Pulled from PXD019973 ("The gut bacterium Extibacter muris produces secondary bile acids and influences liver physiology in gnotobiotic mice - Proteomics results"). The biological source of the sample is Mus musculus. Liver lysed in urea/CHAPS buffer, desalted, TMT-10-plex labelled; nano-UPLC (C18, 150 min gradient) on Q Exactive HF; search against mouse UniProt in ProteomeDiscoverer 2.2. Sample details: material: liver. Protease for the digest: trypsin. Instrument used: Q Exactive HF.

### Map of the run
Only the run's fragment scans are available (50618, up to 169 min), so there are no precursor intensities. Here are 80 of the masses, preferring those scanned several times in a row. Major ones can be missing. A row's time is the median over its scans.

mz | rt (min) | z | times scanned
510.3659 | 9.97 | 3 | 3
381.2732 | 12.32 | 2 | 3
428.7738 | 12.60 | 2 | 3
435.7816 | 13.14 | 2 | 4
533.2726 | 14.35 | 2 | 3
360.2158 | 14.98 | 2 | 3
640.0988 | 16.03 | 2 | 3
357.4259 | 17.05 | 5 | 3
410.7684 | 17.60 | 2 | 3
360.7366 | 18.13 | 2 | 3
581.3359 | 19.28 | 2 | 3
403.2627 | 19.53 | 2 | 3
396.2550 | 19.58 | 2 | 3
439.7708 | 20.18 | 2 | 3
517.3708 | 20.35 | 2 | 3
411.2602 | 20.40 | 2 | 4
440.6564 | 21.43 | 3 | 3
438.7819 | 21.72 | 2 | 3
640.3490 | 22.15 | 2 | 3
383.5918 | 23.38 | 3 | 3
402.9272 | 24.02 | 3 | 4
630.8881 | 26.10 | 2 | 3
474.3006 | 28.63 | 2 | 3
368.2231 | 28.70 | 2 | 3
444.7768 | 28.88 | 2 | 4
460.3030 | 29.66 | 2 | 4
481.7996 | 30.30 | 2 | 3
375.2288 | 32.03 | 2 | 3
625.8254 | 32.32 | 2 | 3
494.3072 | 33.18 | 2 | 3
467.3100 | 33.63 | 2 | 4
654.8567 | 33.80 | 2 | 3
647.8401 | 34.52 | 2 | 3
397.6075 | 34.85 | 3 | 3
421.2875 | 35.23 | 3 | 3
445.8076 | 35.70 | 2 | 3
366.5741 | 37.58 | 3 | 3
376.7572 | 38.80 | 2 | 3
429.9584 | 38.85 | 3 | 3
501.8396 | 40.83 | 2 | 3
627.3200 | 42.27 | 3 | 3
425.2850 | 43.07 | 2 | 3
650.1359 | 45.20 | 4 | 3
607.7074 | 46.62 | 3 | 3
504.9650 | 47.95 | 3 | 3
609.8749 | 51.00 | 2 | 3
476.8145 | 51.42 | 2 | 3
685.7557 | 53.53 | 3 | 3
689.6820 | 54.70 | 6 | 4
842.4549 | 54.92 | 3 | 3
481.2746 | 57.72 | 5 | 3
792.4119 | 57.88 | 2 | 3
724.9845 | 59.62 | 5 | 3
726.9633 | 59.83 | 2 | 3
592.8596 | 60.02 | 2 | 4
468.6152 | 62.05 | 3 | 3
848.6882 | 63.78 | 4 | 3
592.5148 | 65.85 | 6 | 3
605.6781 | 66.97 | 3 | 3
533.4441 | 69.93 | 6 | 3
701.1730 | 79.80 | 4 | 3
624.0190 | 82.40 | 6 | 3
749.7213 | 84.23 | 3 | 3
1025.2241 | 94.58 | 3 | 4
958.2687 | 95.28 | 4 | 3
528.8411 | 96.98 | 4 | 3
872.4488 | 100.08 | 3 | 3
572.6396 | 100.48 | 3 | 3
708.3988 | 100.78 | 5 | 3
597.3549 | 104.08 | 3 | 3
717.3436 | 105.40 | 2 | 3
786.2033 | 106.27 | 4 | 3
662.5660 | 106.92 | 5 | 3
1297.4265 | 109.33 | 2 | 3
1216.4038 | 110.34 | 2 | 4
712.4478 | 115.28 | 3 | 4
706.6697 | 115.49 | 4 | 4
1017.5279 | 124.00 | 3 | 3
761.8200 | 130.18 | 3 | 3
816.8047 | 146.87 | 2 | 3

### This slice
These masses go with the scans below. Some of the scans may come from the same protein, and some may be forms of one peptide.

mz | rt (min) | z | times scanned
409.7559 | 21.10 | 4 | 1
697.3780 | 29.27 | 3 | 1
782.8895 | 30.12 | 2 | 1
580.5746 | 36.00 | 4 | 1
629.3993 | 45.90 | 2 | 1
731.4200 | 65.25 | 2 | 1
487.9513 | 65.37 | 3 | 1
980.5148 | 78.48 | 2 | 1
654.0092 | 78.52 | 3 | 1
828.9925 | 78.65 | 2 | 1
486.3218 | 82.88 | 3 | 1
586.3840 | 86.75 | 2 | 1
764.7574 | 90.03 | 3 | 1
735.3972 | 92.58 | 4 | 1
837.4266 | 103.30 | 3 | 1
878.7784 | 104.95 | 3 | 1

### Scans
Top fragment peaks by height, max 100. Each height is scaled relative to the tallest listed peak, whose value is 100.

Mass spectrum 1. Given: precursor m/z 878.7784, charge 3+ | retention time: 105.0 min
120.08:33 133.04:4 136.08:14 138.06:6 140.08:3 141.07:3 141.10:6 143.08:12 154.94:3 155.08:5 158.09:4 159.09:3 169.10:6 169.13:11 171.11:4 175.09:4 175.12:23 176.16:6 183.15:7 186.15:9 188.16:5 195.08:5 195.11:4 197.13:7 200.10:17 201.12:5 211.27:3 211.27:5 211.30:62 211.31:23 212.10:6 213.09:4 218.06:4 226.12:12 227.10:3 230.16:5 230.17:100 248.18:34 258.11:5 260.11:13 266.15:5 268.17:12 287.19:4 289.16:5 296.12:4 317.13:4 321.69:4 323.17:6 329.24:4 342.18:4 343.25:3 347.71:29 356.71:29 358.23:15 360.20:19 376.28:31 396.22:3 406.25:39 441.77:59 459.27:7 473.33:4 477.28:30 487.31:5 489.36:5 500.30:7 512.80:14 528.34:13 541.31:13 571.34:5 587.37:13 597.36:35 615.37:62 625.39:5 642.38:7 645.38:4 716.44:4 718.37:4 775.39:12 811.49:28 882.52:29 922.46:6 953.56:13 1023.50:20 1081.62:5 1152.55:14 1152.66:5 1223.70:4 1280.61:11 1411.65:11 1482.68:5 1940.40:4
Best candidate: (+229.16)-GALGSPVAAAGAAMQETFGC(+57.02)VVANR - 99%
Protein: Intracellular hyaluronan-binding protein 4 (Habp4, Q9JKS5)
Identified fragments: 175.12 [y(1)] | 289.16 [y(2)] | 360.20 [y(3)] | 459.27 [y(4)] | 718.37 [y(6)] | 775.39 [y(7)] | 922.46 [y(8)] | 1023.50 [y(9)] | 1152.55 [y(10)] | 1280.61 [y(11)] | 1411.65 [y(12)] | 1482.68 [y(13)] | 287.19 [b(1)] | 358.23 [b(2)] | 528.34 [b(4)] | 615.37 [b(5)] | 811.49 [b(7)] | 882.52 [b(8)] | 953.56 [b(9)] | 1081.62 [b(11)] | 1152.66 [b(12)] | 1223.70 [b(13)] | 158.09 [y(1)-NH3] | 541.31 [y(5)-NH3] | 597.36 [b(5)-H2O] | 587.37 [a(5)] | 200.10 [internal AAG] | 268.17 [internal PVA] | 317.13 [internal GC(+57.02)V] | 120.08 [imm(F)] | 133.04 [imm(C(cam))] | 230.17 [whole tag]

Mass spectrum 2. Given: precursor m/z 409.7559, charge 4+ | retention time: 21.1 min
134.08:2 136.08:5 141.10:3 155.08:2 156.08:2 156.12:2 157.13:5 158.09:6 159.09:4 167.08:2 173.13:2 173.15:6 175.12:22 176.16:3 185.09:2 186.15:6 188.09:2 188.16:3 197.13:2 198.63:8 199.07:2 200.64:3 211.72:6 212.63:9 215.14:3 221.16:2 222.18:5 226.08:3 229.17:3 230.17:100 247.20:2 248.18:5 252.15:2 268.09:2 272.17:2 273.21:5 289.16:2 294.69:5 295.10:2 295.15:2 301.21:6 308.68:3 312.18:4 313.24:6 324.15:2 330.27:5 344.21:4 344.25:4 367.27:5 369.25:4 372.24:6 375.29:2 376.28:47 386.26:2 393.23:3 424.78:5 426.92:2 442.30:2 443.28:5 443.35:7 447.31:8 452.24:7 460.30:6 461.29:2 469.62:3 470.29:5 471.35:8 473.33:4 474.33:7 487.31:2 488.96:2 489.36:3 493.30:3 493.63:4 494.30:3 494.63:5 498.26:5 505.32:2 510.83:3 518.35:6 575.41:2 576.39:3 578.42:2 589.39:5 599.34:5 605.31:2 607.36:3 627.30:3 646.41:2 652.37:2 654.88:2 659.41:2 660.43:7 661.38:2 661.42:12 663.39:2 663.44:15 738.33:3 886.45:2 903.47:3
Best candidate: (+229.16)-RTETADK(+229.16)K(+229.16) - 98%
Protein: Ensconsin (Map7, O88735)
Identified fragments: 376.28 [y(1)] | 367.27 [y(2)++] | 424.78 [y(3)++] | 460.30 [y(4)++] | 510.83 [y(5)++] | 308.68 [b(3)++] | 903.47 [b(6)] | 452.24 [b(6)++] | 470.29 [b(2)-NH3] | 599.34 [b(3)-NH3] | 886.45 [b(6)-NH3] | 230.17 [whole tag]

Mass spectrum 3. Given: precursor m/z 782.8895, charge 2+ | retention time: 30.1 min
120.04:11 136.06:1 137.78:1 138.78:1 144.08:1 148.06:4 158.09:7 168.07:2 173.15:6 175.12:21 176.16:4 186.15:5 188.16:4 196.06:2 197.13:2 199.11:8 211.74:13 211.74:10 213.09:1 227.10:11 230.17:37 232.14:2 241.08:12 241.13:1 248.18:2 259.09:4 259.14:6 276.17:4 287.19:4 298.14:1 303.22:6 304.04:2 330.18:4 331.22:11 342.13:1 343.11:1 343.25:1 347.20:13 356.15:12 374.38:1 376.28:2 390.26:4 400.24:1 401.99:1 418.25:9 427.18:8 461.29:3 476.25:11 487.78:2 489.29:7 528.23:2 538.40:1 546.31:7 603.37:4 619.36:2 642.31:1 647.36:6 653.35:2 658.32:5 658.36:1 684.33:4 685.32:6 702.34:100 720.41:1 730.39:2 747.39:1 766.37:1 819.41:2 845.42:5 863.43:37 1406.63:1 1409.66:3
Best candidate: (+229.16)-TSAGTTDPEEATR - 99%
Protein: Ensconsin (Map7, O88735)
Identified fragments: 175.12 [y(1)] | 276.17 [y(2)] | 347.20 [y(3)] | 476.25 [y(4)] | 702.34 [y(6)] | 331.22 [b(1)] | 418.25 [b(2)] | 489.29 [b(3)] | 546.31 [b(4)] | 647.36 [b(5)] | 863.43 [b(7)] | 158.09 [y(1)-NH3] | 259.14 [y(2)-NH3] | 330.18 [y(3)-NH3] | 684.33 [y(6)-H2O] | 685.32 [y(6)-NH3] | 400.24 [b(2)-H2O] | 730.39 [b(6)-H2O] | 845.42 [b(7)-H2O] | 303.22 [a(1)] | 390.26 [a(2)] | 461.29 [a(3)] | 619.36 [a(5)] | 199.11 [internal PE-CO] | 213.09 [internal DP] | 227.10 [internal PE] | 241.08 [internal EE-H2O] | 259.09 [internal EE] | 342.13 [internal DPE] | 356.15 [internal PEE] | 427.18 [internal PEEA] | 528.23 [internal PEEAT] | 230.17 [whole tag]

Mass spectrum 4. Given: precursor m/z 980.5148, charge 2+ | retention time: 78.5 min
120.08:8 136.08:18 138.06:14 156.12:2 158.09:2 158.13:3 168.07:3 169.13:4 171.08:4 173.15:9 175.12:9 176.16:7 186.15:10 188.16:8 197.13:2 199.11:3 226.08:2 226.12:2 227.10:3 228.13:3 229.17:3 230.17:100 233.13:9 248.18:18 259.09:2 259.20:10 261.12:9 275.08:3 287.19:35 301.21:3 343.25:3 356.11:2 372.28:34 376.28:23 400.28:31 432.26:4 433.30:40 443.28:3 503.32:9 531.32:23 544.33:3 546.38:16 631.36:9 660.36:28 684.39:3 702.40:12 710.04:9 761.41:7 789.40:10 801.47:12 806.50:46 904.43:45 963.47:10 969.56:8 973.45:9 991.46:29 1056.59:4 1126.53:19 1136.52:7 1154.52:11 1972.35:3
Best candidate: (+229.16)-GIMEEDSYPYIGK(+229.16) - 99%
Protein: Pro-cathepsin H (Ctsh, P49935)
Identified fragments: 376.28 [y(1)] | 433.30 [y(2)] | 546.38 [y(3)] | 806.50 [y(5)] | 969.56 [y(6)] | 1056.59 [y(7)] | 287.19 [b(1)] | 400.28 [b(2)] | 531.32 [b(3)] | 660.36 [b(4)] | 789.40 [b(5)] | 904.43 [b(6)] | 991.46 [b(7)] | 1154.52 [b(8)] | 973.45 [b(7)-H2O] | 1136.52 [b(8)-H2O] | 259.20 [a(1)] | 372.28 [a(2)] | 503.32 [a(3)] | 761.41 [a(5)] | 963.47 [a(7)] | 1126.53 [a(8)] | 233.13 [internal YP-CO] | 259.09 [internal EE] | 261.12 [internal YP] | 136.08 [imm(Y)] | 230.17 [whole tag]

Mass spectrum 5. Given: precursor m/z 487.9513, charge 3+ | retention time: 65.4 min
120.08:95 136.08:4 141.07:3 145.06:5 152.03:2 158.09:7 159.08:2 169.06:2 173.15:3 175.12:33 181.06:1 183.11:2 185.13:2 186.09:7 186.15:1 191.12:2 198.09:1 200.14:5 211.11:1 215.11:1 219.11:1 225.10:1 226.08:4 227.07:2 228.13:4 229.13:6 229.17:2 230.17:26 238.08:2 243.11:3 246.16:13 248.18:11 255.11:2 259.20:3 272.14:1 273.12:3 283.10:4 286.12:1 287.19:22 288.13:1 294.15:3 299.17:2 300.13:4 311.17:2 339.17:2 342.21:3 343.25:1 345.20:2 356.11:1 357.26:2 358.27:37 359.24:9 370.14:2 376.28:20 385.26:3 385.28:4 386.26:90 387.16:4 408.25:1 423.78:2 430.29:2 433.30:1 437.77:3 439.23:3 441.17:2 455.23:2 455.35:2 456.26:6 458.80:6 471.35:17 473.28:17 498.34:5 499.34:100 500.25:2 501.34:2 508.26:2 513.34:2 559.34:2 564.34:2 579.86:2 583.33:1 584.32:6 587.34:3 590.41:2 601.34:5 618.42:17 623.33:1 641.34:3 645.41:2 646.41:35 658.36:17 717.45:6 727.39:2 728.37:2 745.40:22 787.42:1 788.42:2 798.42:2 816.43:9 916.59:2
Best candidate: (+229.16)-GVLFASGQNLAR - 99%
Protein: Cytosol aminopeptidase (Lap3, Q9CPY7)
Identified fragments: 175.12 [y(1)] | 246.16 [y(2)] | 359.24 [y(3)] | 473.28 [y(4)] | 601.34 [y(5)] | 658.36 [y(6)] | 745.40 [y(7)] | 816.43 [y(8)] | 287.19 [b(1)] | 386.26 [b(2)] | 499.34 [b(3)] | 646.41 [b(4)] | 717.45 [b(5)] | 158.09 [y(1)-NH3] | 229.13 [y(2)-NH3] | 342.21 [y(3)-NH3] | 456.26 [y(4)-NH3] | 584.32 [y(5)-NH3] | 641.34 [y(6)-NH3] | 727.39 [y(7)-H2O] | 728.37 [y(7)-NH3] | 798.42 [y(8)-H2O] | 259.20 [a(1)] | 358.27 [a(2)] | 471.35 [a(3)] | 618.42 [a(4)] | 141.07 [internal AS-H2O] | 145.06 [internal SG] | 159.08 [internal AS] | 185.13 [internal LA] | 186.09 [internal GQ] | 191.12 [internal FA-CO] | 200.14 [internal NL-CO] | 215.11 [internal QN-CO] | 219.11 [internal FA] | 228.13 [internal NL] | 243.11 [internal QN] | 255.11 [internal SGQ-H2O] | 273.12 [internal SGQ] | 299.17 [internal NLA] | 300.13 [internal GQN] | 387.16 [internal SGQN] | 120.08 [imm(F)] | 230.17 [whole tag]

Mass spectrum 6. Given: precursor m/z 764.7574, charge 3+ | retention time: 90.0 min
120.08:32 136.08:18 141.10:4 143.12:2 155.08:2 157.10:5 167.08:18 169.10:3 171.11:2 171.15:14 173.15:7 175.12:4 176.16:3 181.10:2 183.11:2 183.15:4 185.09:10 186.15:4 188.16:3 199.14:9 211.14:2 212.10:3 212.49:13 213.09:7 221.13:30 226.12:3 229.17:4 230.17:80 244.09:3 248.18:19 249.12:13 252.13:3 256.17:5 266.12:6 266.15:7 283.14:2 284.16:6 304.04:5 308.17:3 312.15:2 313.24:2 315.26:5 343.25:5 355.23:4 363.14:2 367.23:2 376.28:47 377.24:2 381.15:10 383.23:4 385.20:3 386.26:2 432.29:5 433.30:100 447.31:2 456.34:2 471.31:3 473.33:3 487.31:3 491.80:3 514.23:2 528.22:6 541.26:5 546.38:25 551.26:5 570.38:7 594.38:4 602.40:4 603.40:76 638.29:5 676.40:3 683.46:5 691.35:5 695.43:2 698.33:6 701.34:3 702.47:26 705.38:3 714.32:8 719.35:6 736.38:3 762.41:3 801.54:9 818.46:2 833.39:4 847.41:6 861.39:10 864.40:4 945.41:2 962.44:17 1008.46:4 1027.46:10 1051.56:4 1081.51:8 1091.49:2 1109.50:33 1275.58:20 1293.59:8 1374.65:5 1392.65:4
Best candidate: TFYGLHQDFPSVVVVGLGK(+229.16) - 99%
Protein: Cytosol aminopeptidase (Lap3, Q9CPY7)
Identified fragments: 376.28 [y(1)] | 433.30 [y(2)] | 546.38 [y(3)] | 603.40 [y(4)] | 702.47 [y(5)] | 801.54 [y(6)] | 249.12 [b(2)] | 719.35 [b(6)] | 847.41 [b(7)] | 962.44 [b(8)] | 1109.50 [b(9)] | 1293.59 [b(11)] | 1392.65 [b(12)] | 701.34 [b(6)-H2O] | 945.41 [b(8)-NH3] | 1091.49 [b(9)-H2O] | 1275.58 [b(11)-H2O] | 638.29 [b(11)-H2O++] | 1374.65 [b(12)-H2O] | 221.13 [a(2)] | 691.35 [a(6)] | 1081.51 [a(9)] | 143.12 [internal GL-CO] | 157.10 [internal VG] | 167.08 [internal PS-H2O] | 171.11 [internal GL] | 171.15 [internal VV-CO] | 185.09 [internal PS] | 199.14 [internal VV] | 244.09 [internal QD] | 256.17 [internal VVG] | 266.12 [internal HQ] | 266.15 [internal PSV-H2O] | 284.16 [internal PSV] | 308.17 [internal GLH] | 355.23 [internal VVVG] | 381.15 [internal HQD] | 383.23 [internal PSVV] | 528.22 [internal HQDF] | 120.08 [imm(F)] | 136.08 [imm(Y)] | 230.17 [whole tag]

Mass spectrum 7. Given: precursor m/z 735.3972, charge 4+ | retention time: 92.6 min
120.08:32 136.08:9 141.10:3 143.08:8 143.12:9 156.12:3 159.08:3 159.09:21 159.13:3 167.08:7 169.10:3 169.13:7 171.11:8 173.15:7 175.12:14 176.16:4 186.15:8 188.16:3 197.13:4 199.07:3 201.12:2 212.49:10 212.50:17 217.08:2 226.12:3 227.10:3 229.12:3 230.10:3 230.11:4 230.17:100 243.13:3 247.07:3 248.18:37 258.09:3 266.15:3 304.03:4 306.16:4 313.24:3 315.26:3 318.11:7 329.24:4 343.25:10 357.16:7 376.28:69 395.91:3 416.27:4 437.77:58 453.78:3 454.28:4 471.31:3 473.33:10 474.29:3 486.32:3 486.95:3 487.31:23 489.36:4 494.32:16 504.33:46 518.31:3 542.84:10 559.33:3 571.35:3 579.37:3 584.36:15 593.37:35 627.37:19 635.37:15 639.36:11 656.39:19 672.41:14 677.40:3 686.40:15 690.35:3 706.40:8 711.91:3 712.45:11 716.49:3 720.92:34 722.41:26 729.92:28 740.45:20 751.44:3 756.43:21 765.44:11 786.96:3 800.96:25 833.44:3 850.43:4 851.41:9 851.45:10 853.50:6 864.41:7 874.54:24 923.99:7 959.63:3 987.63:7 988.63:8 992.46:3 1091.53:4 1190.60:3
Best candidate: (+229.16)-AK(+229.16)TDLPTWSAAMDAGLESMQK(+229.16) - 99%
Protein: Triokinase/FMN cyclase (Tkfc, Q8VC30)
Identified fragments: 376.28 [y(1)] | 504.33 [y(2)] | 635.37 [y(3)] | 722.41 [y(4)] | 851.45 [y(5)] | 874.54 [b(4)] | 437.77 [b(4)++] | 987.63 [b(5)] | 494.32 [b(5)++] | 542.84 [b(6)++] | 593.37 [b(7)++] | 686.40 [b(8)++] | 729.92 [b(9)++] | 765.44 [b(10)++] | 800.96 [b(11)++] | 923.99 [b(13)++] | 486.32 [y(2)-H2O] | 487.31 [y(2)-NH3] | 833.44 [y(5)-H2O] | 1190.60 [y(9)-NH3] | 584.36 [b(7)-H2O++] | 677.40 [b(8)-H2O++] | 720.92 [b(9)-H2O++] | 756.43 [b(10)-H2O++] | 959.63 [a(5)] | 143.08 [internal AA] | 143.12 [internal GL-CO] | 159.08 [internal SA] | 171.11 [internal GL] | 199.07 [internal TD-H2O] | 201.12 [internal DL-CO] | 217.08 [internal TD] | 229.12 [internal DL] | 230.11 [internal SAA] | 243.13 [internal LE] | 247.07 [internal MD] | 318.11 [internal AMD] | 159.09 [imm(W)] | 230.17 [whole tag] | 988.63 [b(5) 13C]

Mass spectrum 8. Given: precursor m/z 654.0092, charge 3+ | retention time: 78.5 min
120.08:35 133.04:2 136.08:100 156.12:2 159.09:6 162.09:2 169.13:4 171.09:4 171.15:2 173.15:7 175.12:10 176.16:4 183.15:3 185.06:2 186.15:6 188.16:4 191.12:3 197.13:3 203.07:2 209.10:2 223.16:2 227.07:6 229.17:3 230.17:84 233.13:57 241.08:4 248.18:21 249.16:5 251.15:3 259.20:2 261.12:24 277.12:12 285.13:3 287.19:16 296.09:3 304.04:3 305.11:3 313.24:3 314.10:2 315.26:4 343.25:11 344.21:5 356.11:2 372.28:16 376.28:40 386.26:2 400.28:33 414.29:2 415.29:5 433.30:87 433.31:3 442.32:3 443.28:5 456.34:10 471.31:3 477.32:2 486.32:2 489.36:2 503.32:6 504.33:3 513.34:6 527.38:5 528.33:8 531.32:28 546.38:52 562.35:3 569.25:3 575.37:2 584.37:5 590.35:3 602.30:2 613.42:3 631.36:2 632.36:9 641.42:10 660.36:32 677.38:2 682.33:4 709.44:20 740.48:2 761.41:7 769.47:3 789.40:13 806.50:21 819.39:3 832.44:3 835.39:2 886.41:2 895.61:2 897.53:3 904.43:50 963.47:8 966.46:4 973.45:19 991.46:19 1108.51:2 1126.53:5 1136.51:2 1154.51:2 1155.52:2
Same neutral mass as scan 4, in a different charge state and at about the same time. Shared peaks include that scan's b(4), b(5), b(6), b(7), y(1), y(2), y(3) and y(5).
Best candidate: (+229.16)-GIMEEDSYPYIGK(+229.16) - 99%
Protein: Pro-cathepsin H (Ctsh, P49935)
Identified fragments: 376.28 [y(1)] | 433.30 [y(2)] | 546.38 [y(3)] | 709.44 [y(4)] | 806.50 [y(5)] | 287.19 [b(1)] | 400.28 [b(2)] | 531.32 [b(3)] | 660.36 [b(4)] | 789.40 [b(5)] | 904.43 [b(6)] | 991.46 [b(7)] | 415.29 [y(2)-H2O] | 886.41 [b(6)-H2O] | 973.45 [b(7)-H2O] | 1136.51 [b(8)-H2O] | 259.20 [a(1)] | 372.28 [a(2)] | 503.32 [a(3)] | 632.36 [a(4)] | 761.41 [a(5)] | 963.47 [a(7)] | 185.06 [internal DS-H2O] | 203.07 [internal DS] | 233.13 [internal YP-CO] | 261.12 [internal YP] | 136.08 [imm(Y)] | 230.17 [whole tag]

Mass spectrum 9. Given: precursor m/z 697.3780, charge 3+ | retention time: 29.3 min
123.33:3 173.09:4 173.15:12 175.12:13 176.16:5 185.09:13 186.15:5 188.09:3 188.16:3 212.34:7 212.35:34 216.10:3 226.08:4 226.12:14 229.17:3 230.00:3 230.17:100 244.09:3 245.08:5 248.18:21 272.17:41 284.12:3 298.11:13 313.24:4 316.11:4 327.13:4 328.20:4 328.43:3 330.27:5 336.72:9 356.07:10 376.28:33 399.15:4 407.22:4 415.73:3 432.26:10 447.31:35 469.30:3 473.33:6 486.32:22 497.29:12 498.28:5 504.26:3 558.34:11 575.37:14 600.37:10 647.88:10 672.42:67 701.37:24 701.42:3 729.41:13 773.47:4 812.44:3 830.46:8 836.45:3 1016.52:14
Best candidate: K(+229.16)QNETADEATTPQAK(+229.16) - 90%; alternatively (+229.16)-KQNETADEATTPQAK(+229.16) - 10%
The fragments leave the site open.
Protein: Nucleolar and coiled-body phosphoprotein 1 (Nolc1, E9Q5C9)
Identified fragments for the leading candidate: 376.28 [y(1)] | 447.31 [y(2)] | 575.37 [y(3)] | 672.42 [y(4)] | 336.72 [y(4)++] | 773.47 [y(5)] | 486.32 [b(2)] | 600.37 [b(3)] | 729.41 [b(4)] | 830.46 [b(5)] | 415.73 [b(5)++] | 1016.52 [b(7)] | 558.34 [y(3)-NH3] | 328.20 [y(4)-NH3++] | 469.30 [b(2)-NH3] | 812.44 [b(5)-H2O] | 407.22 [b(5)-NH3++] | 330.27 [a(1)] | 701.42 [a(4)] | 316.11 [internal ADE] | 230.17 [whole tag]

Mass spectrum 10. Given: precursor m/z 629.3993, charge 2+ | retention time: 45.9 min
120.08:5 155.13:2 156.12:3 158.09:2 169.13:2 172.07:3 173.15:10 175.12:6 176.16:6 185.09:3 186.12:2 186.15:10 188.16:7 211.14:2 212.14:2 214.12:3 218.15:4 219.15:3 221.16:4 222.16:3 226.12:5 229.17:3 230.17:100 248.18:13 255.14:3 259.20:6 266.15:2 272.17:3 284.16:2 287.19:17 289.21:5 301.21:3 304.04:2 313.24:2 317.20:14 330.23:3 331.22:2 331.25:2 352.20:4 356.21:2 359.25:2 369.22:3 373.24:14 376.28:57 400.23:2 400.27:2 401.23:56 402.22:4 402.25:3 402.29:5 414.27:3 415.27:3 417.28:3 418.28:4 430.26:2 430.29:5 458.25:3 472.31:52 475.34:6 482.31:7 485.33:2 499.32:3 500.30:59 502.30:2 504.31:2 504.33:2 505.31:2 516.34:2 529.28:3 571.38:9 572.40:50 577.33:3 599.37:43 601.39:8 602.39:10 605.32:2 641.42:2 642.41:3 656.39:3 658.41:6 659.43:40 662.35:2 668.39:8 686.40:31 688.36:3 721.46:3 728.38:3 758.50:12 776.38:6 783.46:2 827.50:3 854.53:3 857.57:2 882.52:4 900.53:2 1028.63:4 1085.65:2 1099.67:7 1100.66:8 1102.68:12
Best candidate: (+229.16)-GNVVSPVK(+229.16) - 99%
Protein: Pro-cathepsin H (Ctsh, P49935)
Identified fragments: 376.28 [y(1)] | 475.34 [y(2)] | 572.40 [y(3)] | 659.43 [y(4)] | 758.50 [y(5)] | 857.57 [y(6)] | 287.19 [b(1)] | 401.23 [b(2)] | 500.30 [b(3)] | 599.37 [b(4)] | 686.40 [b(5)] | 783.46 [b(6)] | 882.52 [b(7)] | 359.25 [y(1)-NH3] | 641.42 [y(4)-H2O] | 668.39 [b(5)-H2O] | 259.20 [a(1)] | 373.24 [a(2)] | 472.31 [a(3)] | 571.38 [a(4)] | 658.41 [a(5)] | 854.53 [a(7)] | 185.09 [internal SP] | 186.12 [internal NV-CO] | 214.12 [internal NV] | 266.15 [internal VSP-H2O] | 284.16 [internal VSP] | 230.17 [whole tag]

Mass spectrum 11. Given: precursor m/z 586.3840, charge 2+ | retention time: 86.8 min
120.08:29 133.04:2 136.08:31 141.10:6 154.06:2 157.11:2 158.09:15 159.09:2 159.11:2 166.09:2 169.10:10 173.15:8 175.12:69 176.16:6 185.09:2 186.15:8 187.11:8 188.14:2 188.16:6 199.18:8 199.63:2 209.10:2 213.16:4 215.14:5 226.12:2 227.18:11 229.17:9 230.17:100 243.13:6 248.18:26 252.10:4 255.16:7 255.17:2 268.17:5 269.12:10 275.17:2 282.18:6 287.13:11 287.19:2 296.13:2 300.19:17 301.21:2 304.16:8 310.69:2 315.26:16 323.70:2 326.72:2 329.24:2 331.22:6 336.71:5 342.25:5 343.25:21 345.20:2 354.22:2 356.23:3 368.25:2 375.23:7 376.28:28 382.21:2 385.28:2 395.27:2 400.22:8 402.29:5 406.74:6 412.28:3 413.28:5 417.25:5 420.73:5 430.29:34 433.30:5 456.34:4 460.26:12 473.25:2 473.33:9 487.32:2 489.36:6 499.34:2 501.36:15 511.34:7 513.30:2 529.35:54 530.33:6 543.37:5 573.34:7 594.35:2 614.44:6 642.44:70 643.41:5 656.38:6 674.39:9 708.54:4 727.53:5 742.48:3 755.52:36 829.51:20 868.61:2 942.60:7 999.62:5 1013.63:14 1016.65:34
Best candidate: (+229.16)-LSVLLLER - 99%
Protein: Triokinase/FMN cyclase (Tkfc, Q8VC30)
Identified fragments: 175.12 [y(1)] | 304.16 [y(2)] | 417.25 [y(3)] | 530.33 [y(4)] | 643.41 [y(5)] | 742.48 [y(6)] | 829.51 [y(7)] | 343.25 [b(1)] | 430.29 [b(2)] | 529.35 [b(3)] | 642.44 [b(4)] | 755.52 [b(5)] | 868.61 [b(6)] | 157.11 [y(1)-H2O] | 158.09 [y(1)-NH3] | 287.13 [y(2)-NH3] | 400.22 [y(3)-NH3] | 513.30 [y(4)-NH3] | 412.28 [b(2)-H2O] | 511.34 [b(3)-H2O] | 315.26 [a(1)] | 402.29 [a(2)] | 501.36 [a(3)] | 614.44 [a(4)] | 727.53 [a(5)] | 159.11 [internal SV-CO] | 169.10 [internal SV-H2O] | 187.11 [internal SV] | 199.18 [internal LL-CO] | 213.16 [internal VL] | 215.14 [internal LE-CO] | 227.18 [internal LL] | 243.13 [internal LE] | 282.18 [internal SVL-H2O] | 300.19 [internal SVL] | 413.28 [internal SVLL] | 230.17 [whole tag]

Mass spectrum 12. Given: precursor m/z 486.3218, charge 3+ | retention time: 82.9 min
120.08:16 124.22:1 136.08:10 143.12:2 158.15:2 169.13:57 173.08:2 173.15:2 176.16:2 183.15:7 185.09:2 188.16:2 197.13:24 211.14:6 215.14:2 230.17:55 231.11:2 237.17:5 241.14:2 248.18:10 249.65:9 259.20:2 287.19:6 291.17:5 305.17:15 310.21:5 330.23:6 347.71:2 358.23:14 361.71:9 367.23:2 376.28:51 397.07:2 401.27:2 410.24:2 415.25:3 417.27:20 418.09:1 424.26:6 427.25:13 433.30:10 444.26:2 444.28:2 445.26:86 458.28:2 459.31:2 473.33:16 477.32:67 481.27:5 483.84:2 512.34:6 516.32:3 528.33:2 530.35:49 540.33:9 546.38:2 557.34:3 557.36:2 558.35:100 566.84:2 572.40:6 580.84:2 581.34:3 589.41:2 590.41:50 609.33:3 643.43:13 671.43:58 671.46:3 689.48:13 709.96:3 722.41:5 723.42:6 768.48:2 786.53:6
Best candidate: (+229.16)-GASLLPVLTK(+229.16) - 99%
Protein: Triokinase/FMN cyclase (Tkfc, Q8VC30)
Identified fragments: 376.28 [y(1)] | 477.32 [y(2)] | 590.41 [y(3)] | 689.48 [y(4)] | 786.53 [y(5)] | 287.19 [b(1)] | 358.23 [b(2)] | 445.26 [b(3)] | 558.35 [b(4)] | 671.43 [b(5)] | 768.48 [b(6)] | 459.31 [y(2)-H2O] | 572.40 [y(3)-H2O] | 671.46 [y(4)-H2O] | 427.25 [b(3)-H2O] | 540.33 [b(4)-H2O] | 259.20 [a(1)] | 330.23 [a(2)] | 417.27 [a(3)] | 530.35 [a(4)] | 643.43 [a(5)] | 169.13 [internal PV-CO] | 183.15 [internal LP-CO] | 197.13 [internal PV] | 211.14 [internal LP] | 215.14 [internal LT] | 310.21 [internal LPV] | 230.17 [whole tag]

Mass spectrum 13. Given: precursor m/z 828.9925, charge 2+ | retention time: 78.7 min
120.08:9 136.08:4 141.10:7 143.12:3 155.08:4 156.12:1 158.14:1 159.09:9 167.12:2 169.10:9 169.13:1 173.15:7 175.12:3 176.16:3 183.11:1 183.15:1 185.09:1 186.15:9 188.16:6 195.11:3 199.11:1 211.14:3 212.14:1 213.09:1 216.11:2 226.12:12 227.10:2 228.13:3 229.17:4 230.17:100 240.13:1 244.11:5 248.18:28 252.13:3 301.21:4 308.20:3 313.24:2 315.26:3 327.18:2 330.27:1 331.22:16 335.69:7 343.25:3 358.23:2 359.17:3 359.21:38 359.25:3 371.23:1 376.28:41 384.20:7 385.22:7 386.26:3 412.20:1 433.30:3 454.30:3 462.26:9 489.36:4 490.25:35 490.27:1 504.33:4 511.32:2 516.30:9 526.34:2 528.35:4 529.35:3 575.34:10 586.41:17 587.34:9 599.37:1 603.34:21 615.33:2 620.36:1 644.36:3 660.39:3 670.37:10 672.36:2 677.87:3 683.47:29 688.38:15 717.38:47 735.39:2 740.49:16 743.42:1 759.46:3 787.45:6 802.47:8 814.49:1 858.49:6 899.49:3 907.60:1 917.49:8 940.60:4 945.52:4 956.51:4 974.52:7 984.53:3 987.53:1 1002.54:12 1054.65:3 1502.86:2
Best candidate: (+229.16)-EMLNISGPPLK(+229.16) - 99%
Protein: Cytosol aminopeptidase (Lap3, Q9CPY7)
Identified fragments: 376.28 [y(1)] | 489.36 [y(2)] | 586.41 [y(3)] | 683.47 [y(4)] | 740.49 [y(5)] | 940.60 [y(7)] | 1054.65 [y(8)] | 359.21 [b(1)] | 490.25 [b(2)] | 603.34 [b(3)] | 717.38 [b(4)] | 917.49 [b(6)] | 974.52 [b(7)] | 359.25 [y(1)-NH3] | 899.49 [b(6)-H2O] | 956.51 [b(7)-H2O] | 331.22 [a(1)] | 462.26 [a(2)] | 575.34 [a(3)] | 155.08 [internal GP] | 167.12 [internal PP-CO] | 183.15 [internal PL-CO] | 195.11 [internal PP] | 211.14 [internal PL] | 228.13 [internal LN] | 252.13 [internal GPP] | 308.20 [internal PPL] | 359.17 [internal MLN] | 230.17 [whole tag]

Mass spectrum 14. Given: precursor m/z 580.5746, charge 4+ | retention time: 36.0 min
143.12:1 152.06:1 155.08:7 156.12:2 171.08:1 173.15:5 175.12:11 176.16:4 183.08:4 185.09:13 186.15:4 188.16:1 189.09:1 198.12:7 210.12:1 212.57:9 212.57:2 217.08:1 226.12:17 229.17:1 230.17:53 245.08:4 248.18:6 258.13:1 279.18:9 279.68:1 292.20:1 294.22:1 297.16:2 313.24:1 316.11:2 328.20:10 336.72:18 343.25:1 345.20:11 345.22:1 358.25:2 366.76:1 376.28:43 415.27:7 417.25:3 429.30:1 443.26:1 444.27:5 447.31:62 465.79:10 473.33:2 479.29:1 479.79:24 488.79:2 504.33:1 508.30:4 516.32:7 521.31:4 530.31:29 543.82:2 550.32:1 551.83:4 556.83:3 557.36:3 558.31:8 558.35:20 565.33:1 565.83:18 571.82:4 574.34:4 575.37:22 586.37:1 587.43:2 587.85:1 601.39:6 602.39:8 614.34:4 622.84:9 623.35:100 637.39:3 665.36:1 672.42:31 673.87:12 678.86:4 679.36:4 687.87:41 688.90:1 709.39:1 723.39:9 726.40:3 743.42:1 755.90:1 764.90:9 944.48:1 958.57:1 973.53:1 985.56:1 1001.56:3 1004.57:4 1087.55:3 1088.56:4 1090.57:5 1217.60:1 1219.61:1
Against scan 9, the neutral mass is about 229.16 Da heavier. The peaks in common include scan 9's y(1), y(2), y(3), y(4) and y(4)++. Shifted by that mass, divided by the ion's charge: scan 9's b(4) to 958.57, b(5)++ to 530.31.
Best candidate: (+229.16)-K(+229.16)QNETADEATTPQAK(+229.16) - 99%
Protein: Nucleolar and coiled-body phosphoprotein 1 (Nolc1, E9Q5C9)
Identified fragments: 376.28 [y(1)] | 447.31 [y(2)] | 575.37 [y(3)] | 672.42 [y(4)] | 336.72 [y(4)++] | 587.43 [b(1)] | 294.22 [b(1)++] | 358.25 [b(2)++] | 415.27 [b(3)++] | 958.57 [b(4)] | 479.79 [b(4)++] | 530.31 [b(5)++] | 565.83 [b(6)++] | 623.35 [b(7)++] | 687.87 [b(8)++] | 723.39 [b(9)++] | 429.30 [y(2)-H2O] | 557.36 [y(3)-H2O] | 558.35 [y(3)-NH3] | 279.68 [y(3)-NH3++] | 328.20 [y(4)-NH3++] | 521.31 [b(5)-H2O++] | 556.83 [b(6)-H2O++] | 614.34 [b(7)-H2O++] | 678.86 [b(8)-H2O++] | 679.36 [b(8)-NH3++] | 764.90 [b(10)-H2O++] | 198.12 [internal PQ-CO] | 217.08 [internal DE-CO] | 226.12 [internal PQ] | 245.08 [internal DE] | 297.16 [internal PQA] | 316.11 [internal ADE] | 230.17 [whole tag]

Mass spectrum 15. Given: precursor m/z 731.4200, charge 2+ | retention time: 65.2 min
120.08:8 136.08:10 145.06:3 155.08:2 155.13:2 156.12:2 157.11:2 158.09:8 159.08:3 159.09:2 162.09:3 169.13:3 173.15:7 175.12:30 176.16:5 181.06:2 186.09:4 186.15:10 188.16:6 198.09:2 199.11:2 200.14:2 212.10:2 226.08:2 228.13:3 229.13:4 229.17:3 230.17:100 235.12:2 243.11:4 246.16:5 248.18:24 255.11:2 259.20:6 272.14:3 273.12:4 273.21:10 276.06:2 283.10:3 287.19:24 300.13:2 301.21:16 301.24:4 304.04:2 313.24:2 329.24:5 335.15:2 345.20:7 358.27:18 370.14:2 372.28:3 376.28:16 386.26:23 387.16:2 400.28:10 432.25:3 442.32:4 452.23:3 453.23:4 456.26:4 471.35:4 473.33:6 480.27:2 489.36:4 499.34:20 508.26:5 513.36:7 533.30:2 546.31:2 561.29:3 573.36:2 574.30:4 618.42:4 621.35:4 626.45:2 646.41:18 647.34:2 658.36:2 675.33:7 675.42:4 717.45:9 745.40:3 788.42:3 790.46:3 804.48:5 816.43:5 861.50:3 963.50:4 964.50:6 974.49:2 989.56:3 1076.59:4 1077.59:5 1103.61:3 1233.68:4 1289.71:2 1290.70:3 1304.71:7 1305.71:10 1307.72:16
Same neutral mass as scan 5, in a different charge state and at about the same time. Shared peaks include scan 5's b(3), b(4), b(5), y(1), y(2), y(6), y(7) and y(8).
Best candidate: (+229.16)-GVLFASGQNLAR - 99%
Protein: Cytosol aminopeptidase (Lap3, Q9CPY7)
Identified fragments: 175.12 [y(1)] | 246.16 [y(2)] | 658.36 [y(6)] | 745.40 [y(7)] | 816.43 [y(8)] | 963.50 [y(9)] | 1076.59 [y(10)] | 287.19 [b(1)] | 386.26 [b(2)] | 499.34 [b(3)] | 646.41 [b(4)] | 717.45 [b(5)] | 804.48 [b(6)] | 861.50 [b(7)] | 989.56 [b(8)] | 1103.61 [b(9)] | 157.11 [y(1)-H2O] | 158.09 [y(1)-NH3] | 229.13 [y(2)-NH3] | 456.26 [y(4)-NH3] | 259.20 [a(1)] | 358.27 [a(2)] | 471.35 [a(3)] | 618.42 [a(4)] | 255.11 [internal SGQ-H2O] | 273.12 [internal SGQ] | 300.13 [internal GQN] | 387.16 [internal SGQN] | 120.08 [imm(F)] | 230.17 [whole tag] | 1077.59 [y(10) 13C]

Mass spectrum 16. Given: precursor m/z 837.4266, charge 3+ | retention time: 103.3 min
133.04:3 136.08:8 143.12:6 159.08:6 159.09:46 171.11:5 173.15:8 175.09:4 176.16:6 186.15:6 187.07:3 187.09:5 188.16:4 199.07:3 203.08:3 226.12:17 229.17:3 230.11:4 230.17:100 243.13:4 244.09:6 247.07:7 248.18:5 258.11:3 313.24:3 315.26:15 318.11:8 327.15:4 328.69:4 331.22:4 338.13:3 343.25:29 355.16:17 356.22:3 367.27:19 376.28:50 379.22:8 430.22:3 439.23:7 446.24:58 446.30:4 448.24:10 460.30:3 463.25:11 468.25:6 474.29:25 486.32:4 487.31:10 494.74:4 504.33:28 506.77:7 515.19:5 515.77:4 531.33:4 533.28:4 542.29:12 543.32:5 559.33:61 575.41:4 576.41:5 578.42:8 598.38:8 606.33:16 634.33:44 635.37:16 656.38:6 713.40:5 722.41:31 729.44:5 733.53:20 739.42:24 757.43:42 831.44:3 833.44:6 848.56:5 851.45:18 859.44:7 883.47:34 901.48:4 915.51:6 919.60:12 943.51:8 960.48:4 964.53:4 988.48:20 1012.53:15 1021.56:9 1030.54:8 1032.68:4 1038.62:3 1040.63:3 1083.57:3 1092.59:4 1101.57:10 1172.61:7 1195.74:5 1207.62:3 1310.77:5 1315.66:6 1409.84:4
Compared with scan 7, this peptide measures about 428.30 Da lighter. Shared peaks include that scan's y(1), y(2), y(3), y(4) and y(5). Moved by the same mass: scan 7's b(4) to 446.24 (b(2) here), b(5) to 559.33 (b(3) here).
Best candidate: (+229.16)-TDLPTWSAAMDAGLESMQK(+229.16) - 99%
Protein: Triokinase/FMN cyclase (Tkfc, Q8VC30)
Identified fragments: 376.28 [y(1)] | 504.33 [y(2)] | 635.37 [y(3)] | 722.41 [y(4)] | 851.45 [y(5)] | 964.53 [y(6)] | 1021.56 [y(7)] | 1092.59 [y(8)] | 1207.62 [y(9)] | 331.22 [b(1)] | 446.24 [b(2)] | 559.33 [b(3)] | 656.38 [b(4)] | 757.43 [b(5)] | 943.51 [b(6)] | 1030.54 [b(7)] | 1101.57 [b(8)] | 1172.61 [b(9)] | 486.32 [y(2)-H2O] | 487.31 [y(2)-NH3] | 833.44 [y(5)-H2O] | 739.42 [b(5)-H2O] | 1012.53 [b(7)-H2O] | 1083.57 [b(8)-H2O] | 531.33 [a(3)] | 729.44 [a(5)] | 915.51 [a(6)] | 143.12 [internal GL-CO] | 159.08 [internal SA] | 171.11 [internal GL] | 175.09 [internal AM-CO] | 187.07 [internal DA] | 203.08 [internal AM] | 230.11 [internal SAA] | 243.13 [internal LE] | 244.09 [internal DAG] | 247.07 [internal MD] | 318.11 [internal AMD] | 159.09 [imm(W)] | 230.17 [whole tag]
Probably mixed in: (+229.16)-LMC(+57.02)PQEIVDYIADK(+229.16)K(+229.16), 3+, precursor 837.47. Ions: 474.29 [b(2)] | 634.33 [b(3)] | 733.53 [y(2)] | 848.56 [y(3)] | 859.44 [b(5)] | 919.60 [y(4)] | 988.48 [b(6)] | 1032.68 [y(5)] | 1195.74 [y(6)] | 1310.77 [y(7)] | 1315.66 [b(9)] | 1409.84 [y(8)]

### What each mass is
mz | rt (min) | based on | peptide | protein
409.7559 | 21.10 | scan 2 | (+229.16)-RTETADK(+229.16)K(+229.16) | Map7
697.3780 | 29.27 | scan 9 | K(+229.16)QNETADEATTPQAK(+229.16) (site uncertain) | Nolc1
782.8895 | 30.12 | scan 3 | (+229.16)-TSAGTTDPEEATR | Map7
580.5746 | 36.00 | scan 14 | (+229.16)-K(+229.16)QNETADEATTPQAK(+229.16) | Nolc1
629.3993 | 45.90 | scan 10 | (+229.16)-GNVVSPVK(+229.16) | Ctsh
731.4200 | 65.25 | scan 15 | (+229.16)-GVLFASGQNLAR | Lap3
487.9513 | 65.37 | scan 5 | (+229.16)-GVLFASGQNLAR | Lap3
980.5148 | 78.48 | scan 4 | (+229.16)-GIMEEDSYPYIGK(+229.16) | Ctsh
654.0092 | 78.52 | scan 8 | (+229.16)-GIMEEDSYPYIGK(+229.16) | Ctsh
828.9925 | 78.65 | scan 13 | (+229.16)-EMLNISGPPLK(+229.16) | Lap3
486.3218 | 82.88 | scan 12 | (+229.16)-GASLLPVLTK(+229.16) | Tkfc
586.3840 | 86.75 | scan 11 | (+229.16)-LSVLLLER | Tkfc
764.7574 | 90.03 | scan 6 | TFYGLHQDFPSVVVVGLGK(+229.16) | Lap3
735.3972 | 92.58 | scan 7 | (+229.16)-AK(+229.16)TDLPTWSAAMDAGLESMQK(+229.16) | Tkfc
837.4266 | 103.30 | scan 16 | (+229.16)-TDLPTWSAAMDAGLESMQK(+229.16) | Tkfc
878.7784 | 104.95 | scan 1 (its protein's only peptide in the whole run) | (+229.16)-GALGSPVAAAGAAMQETFGC(+57.02)VVANR | Habp4 (rests on one peptide)

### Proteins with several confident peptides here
- Scans 2 and 3: 2 peptides of Ensconsin (Map7, O88735). These scans cover residues 452-464 and 595-602 of its 730 residues.
- Scans 4, 8 and 10: 2 peptides of Pro-cathepsin H (Ctsh, P49935). These scans cover residues 124-131 and 196-208 of its 333 residues.
- Scans 5, 6, 13 and 15: 3 peptides of Cytosol aminopeptidase (Lap3, Q9CPY7). These scans cover residues 69-79, 85-103 and 189-200 of its 519 residues.
- Scans 7, 11, 12 and 16: 4 peptides of Triokinase/FMN cyclase (Tkfc, Q8VC30). These scans cover residues 435-442, 464-484 and 513-522 of its 578 residues.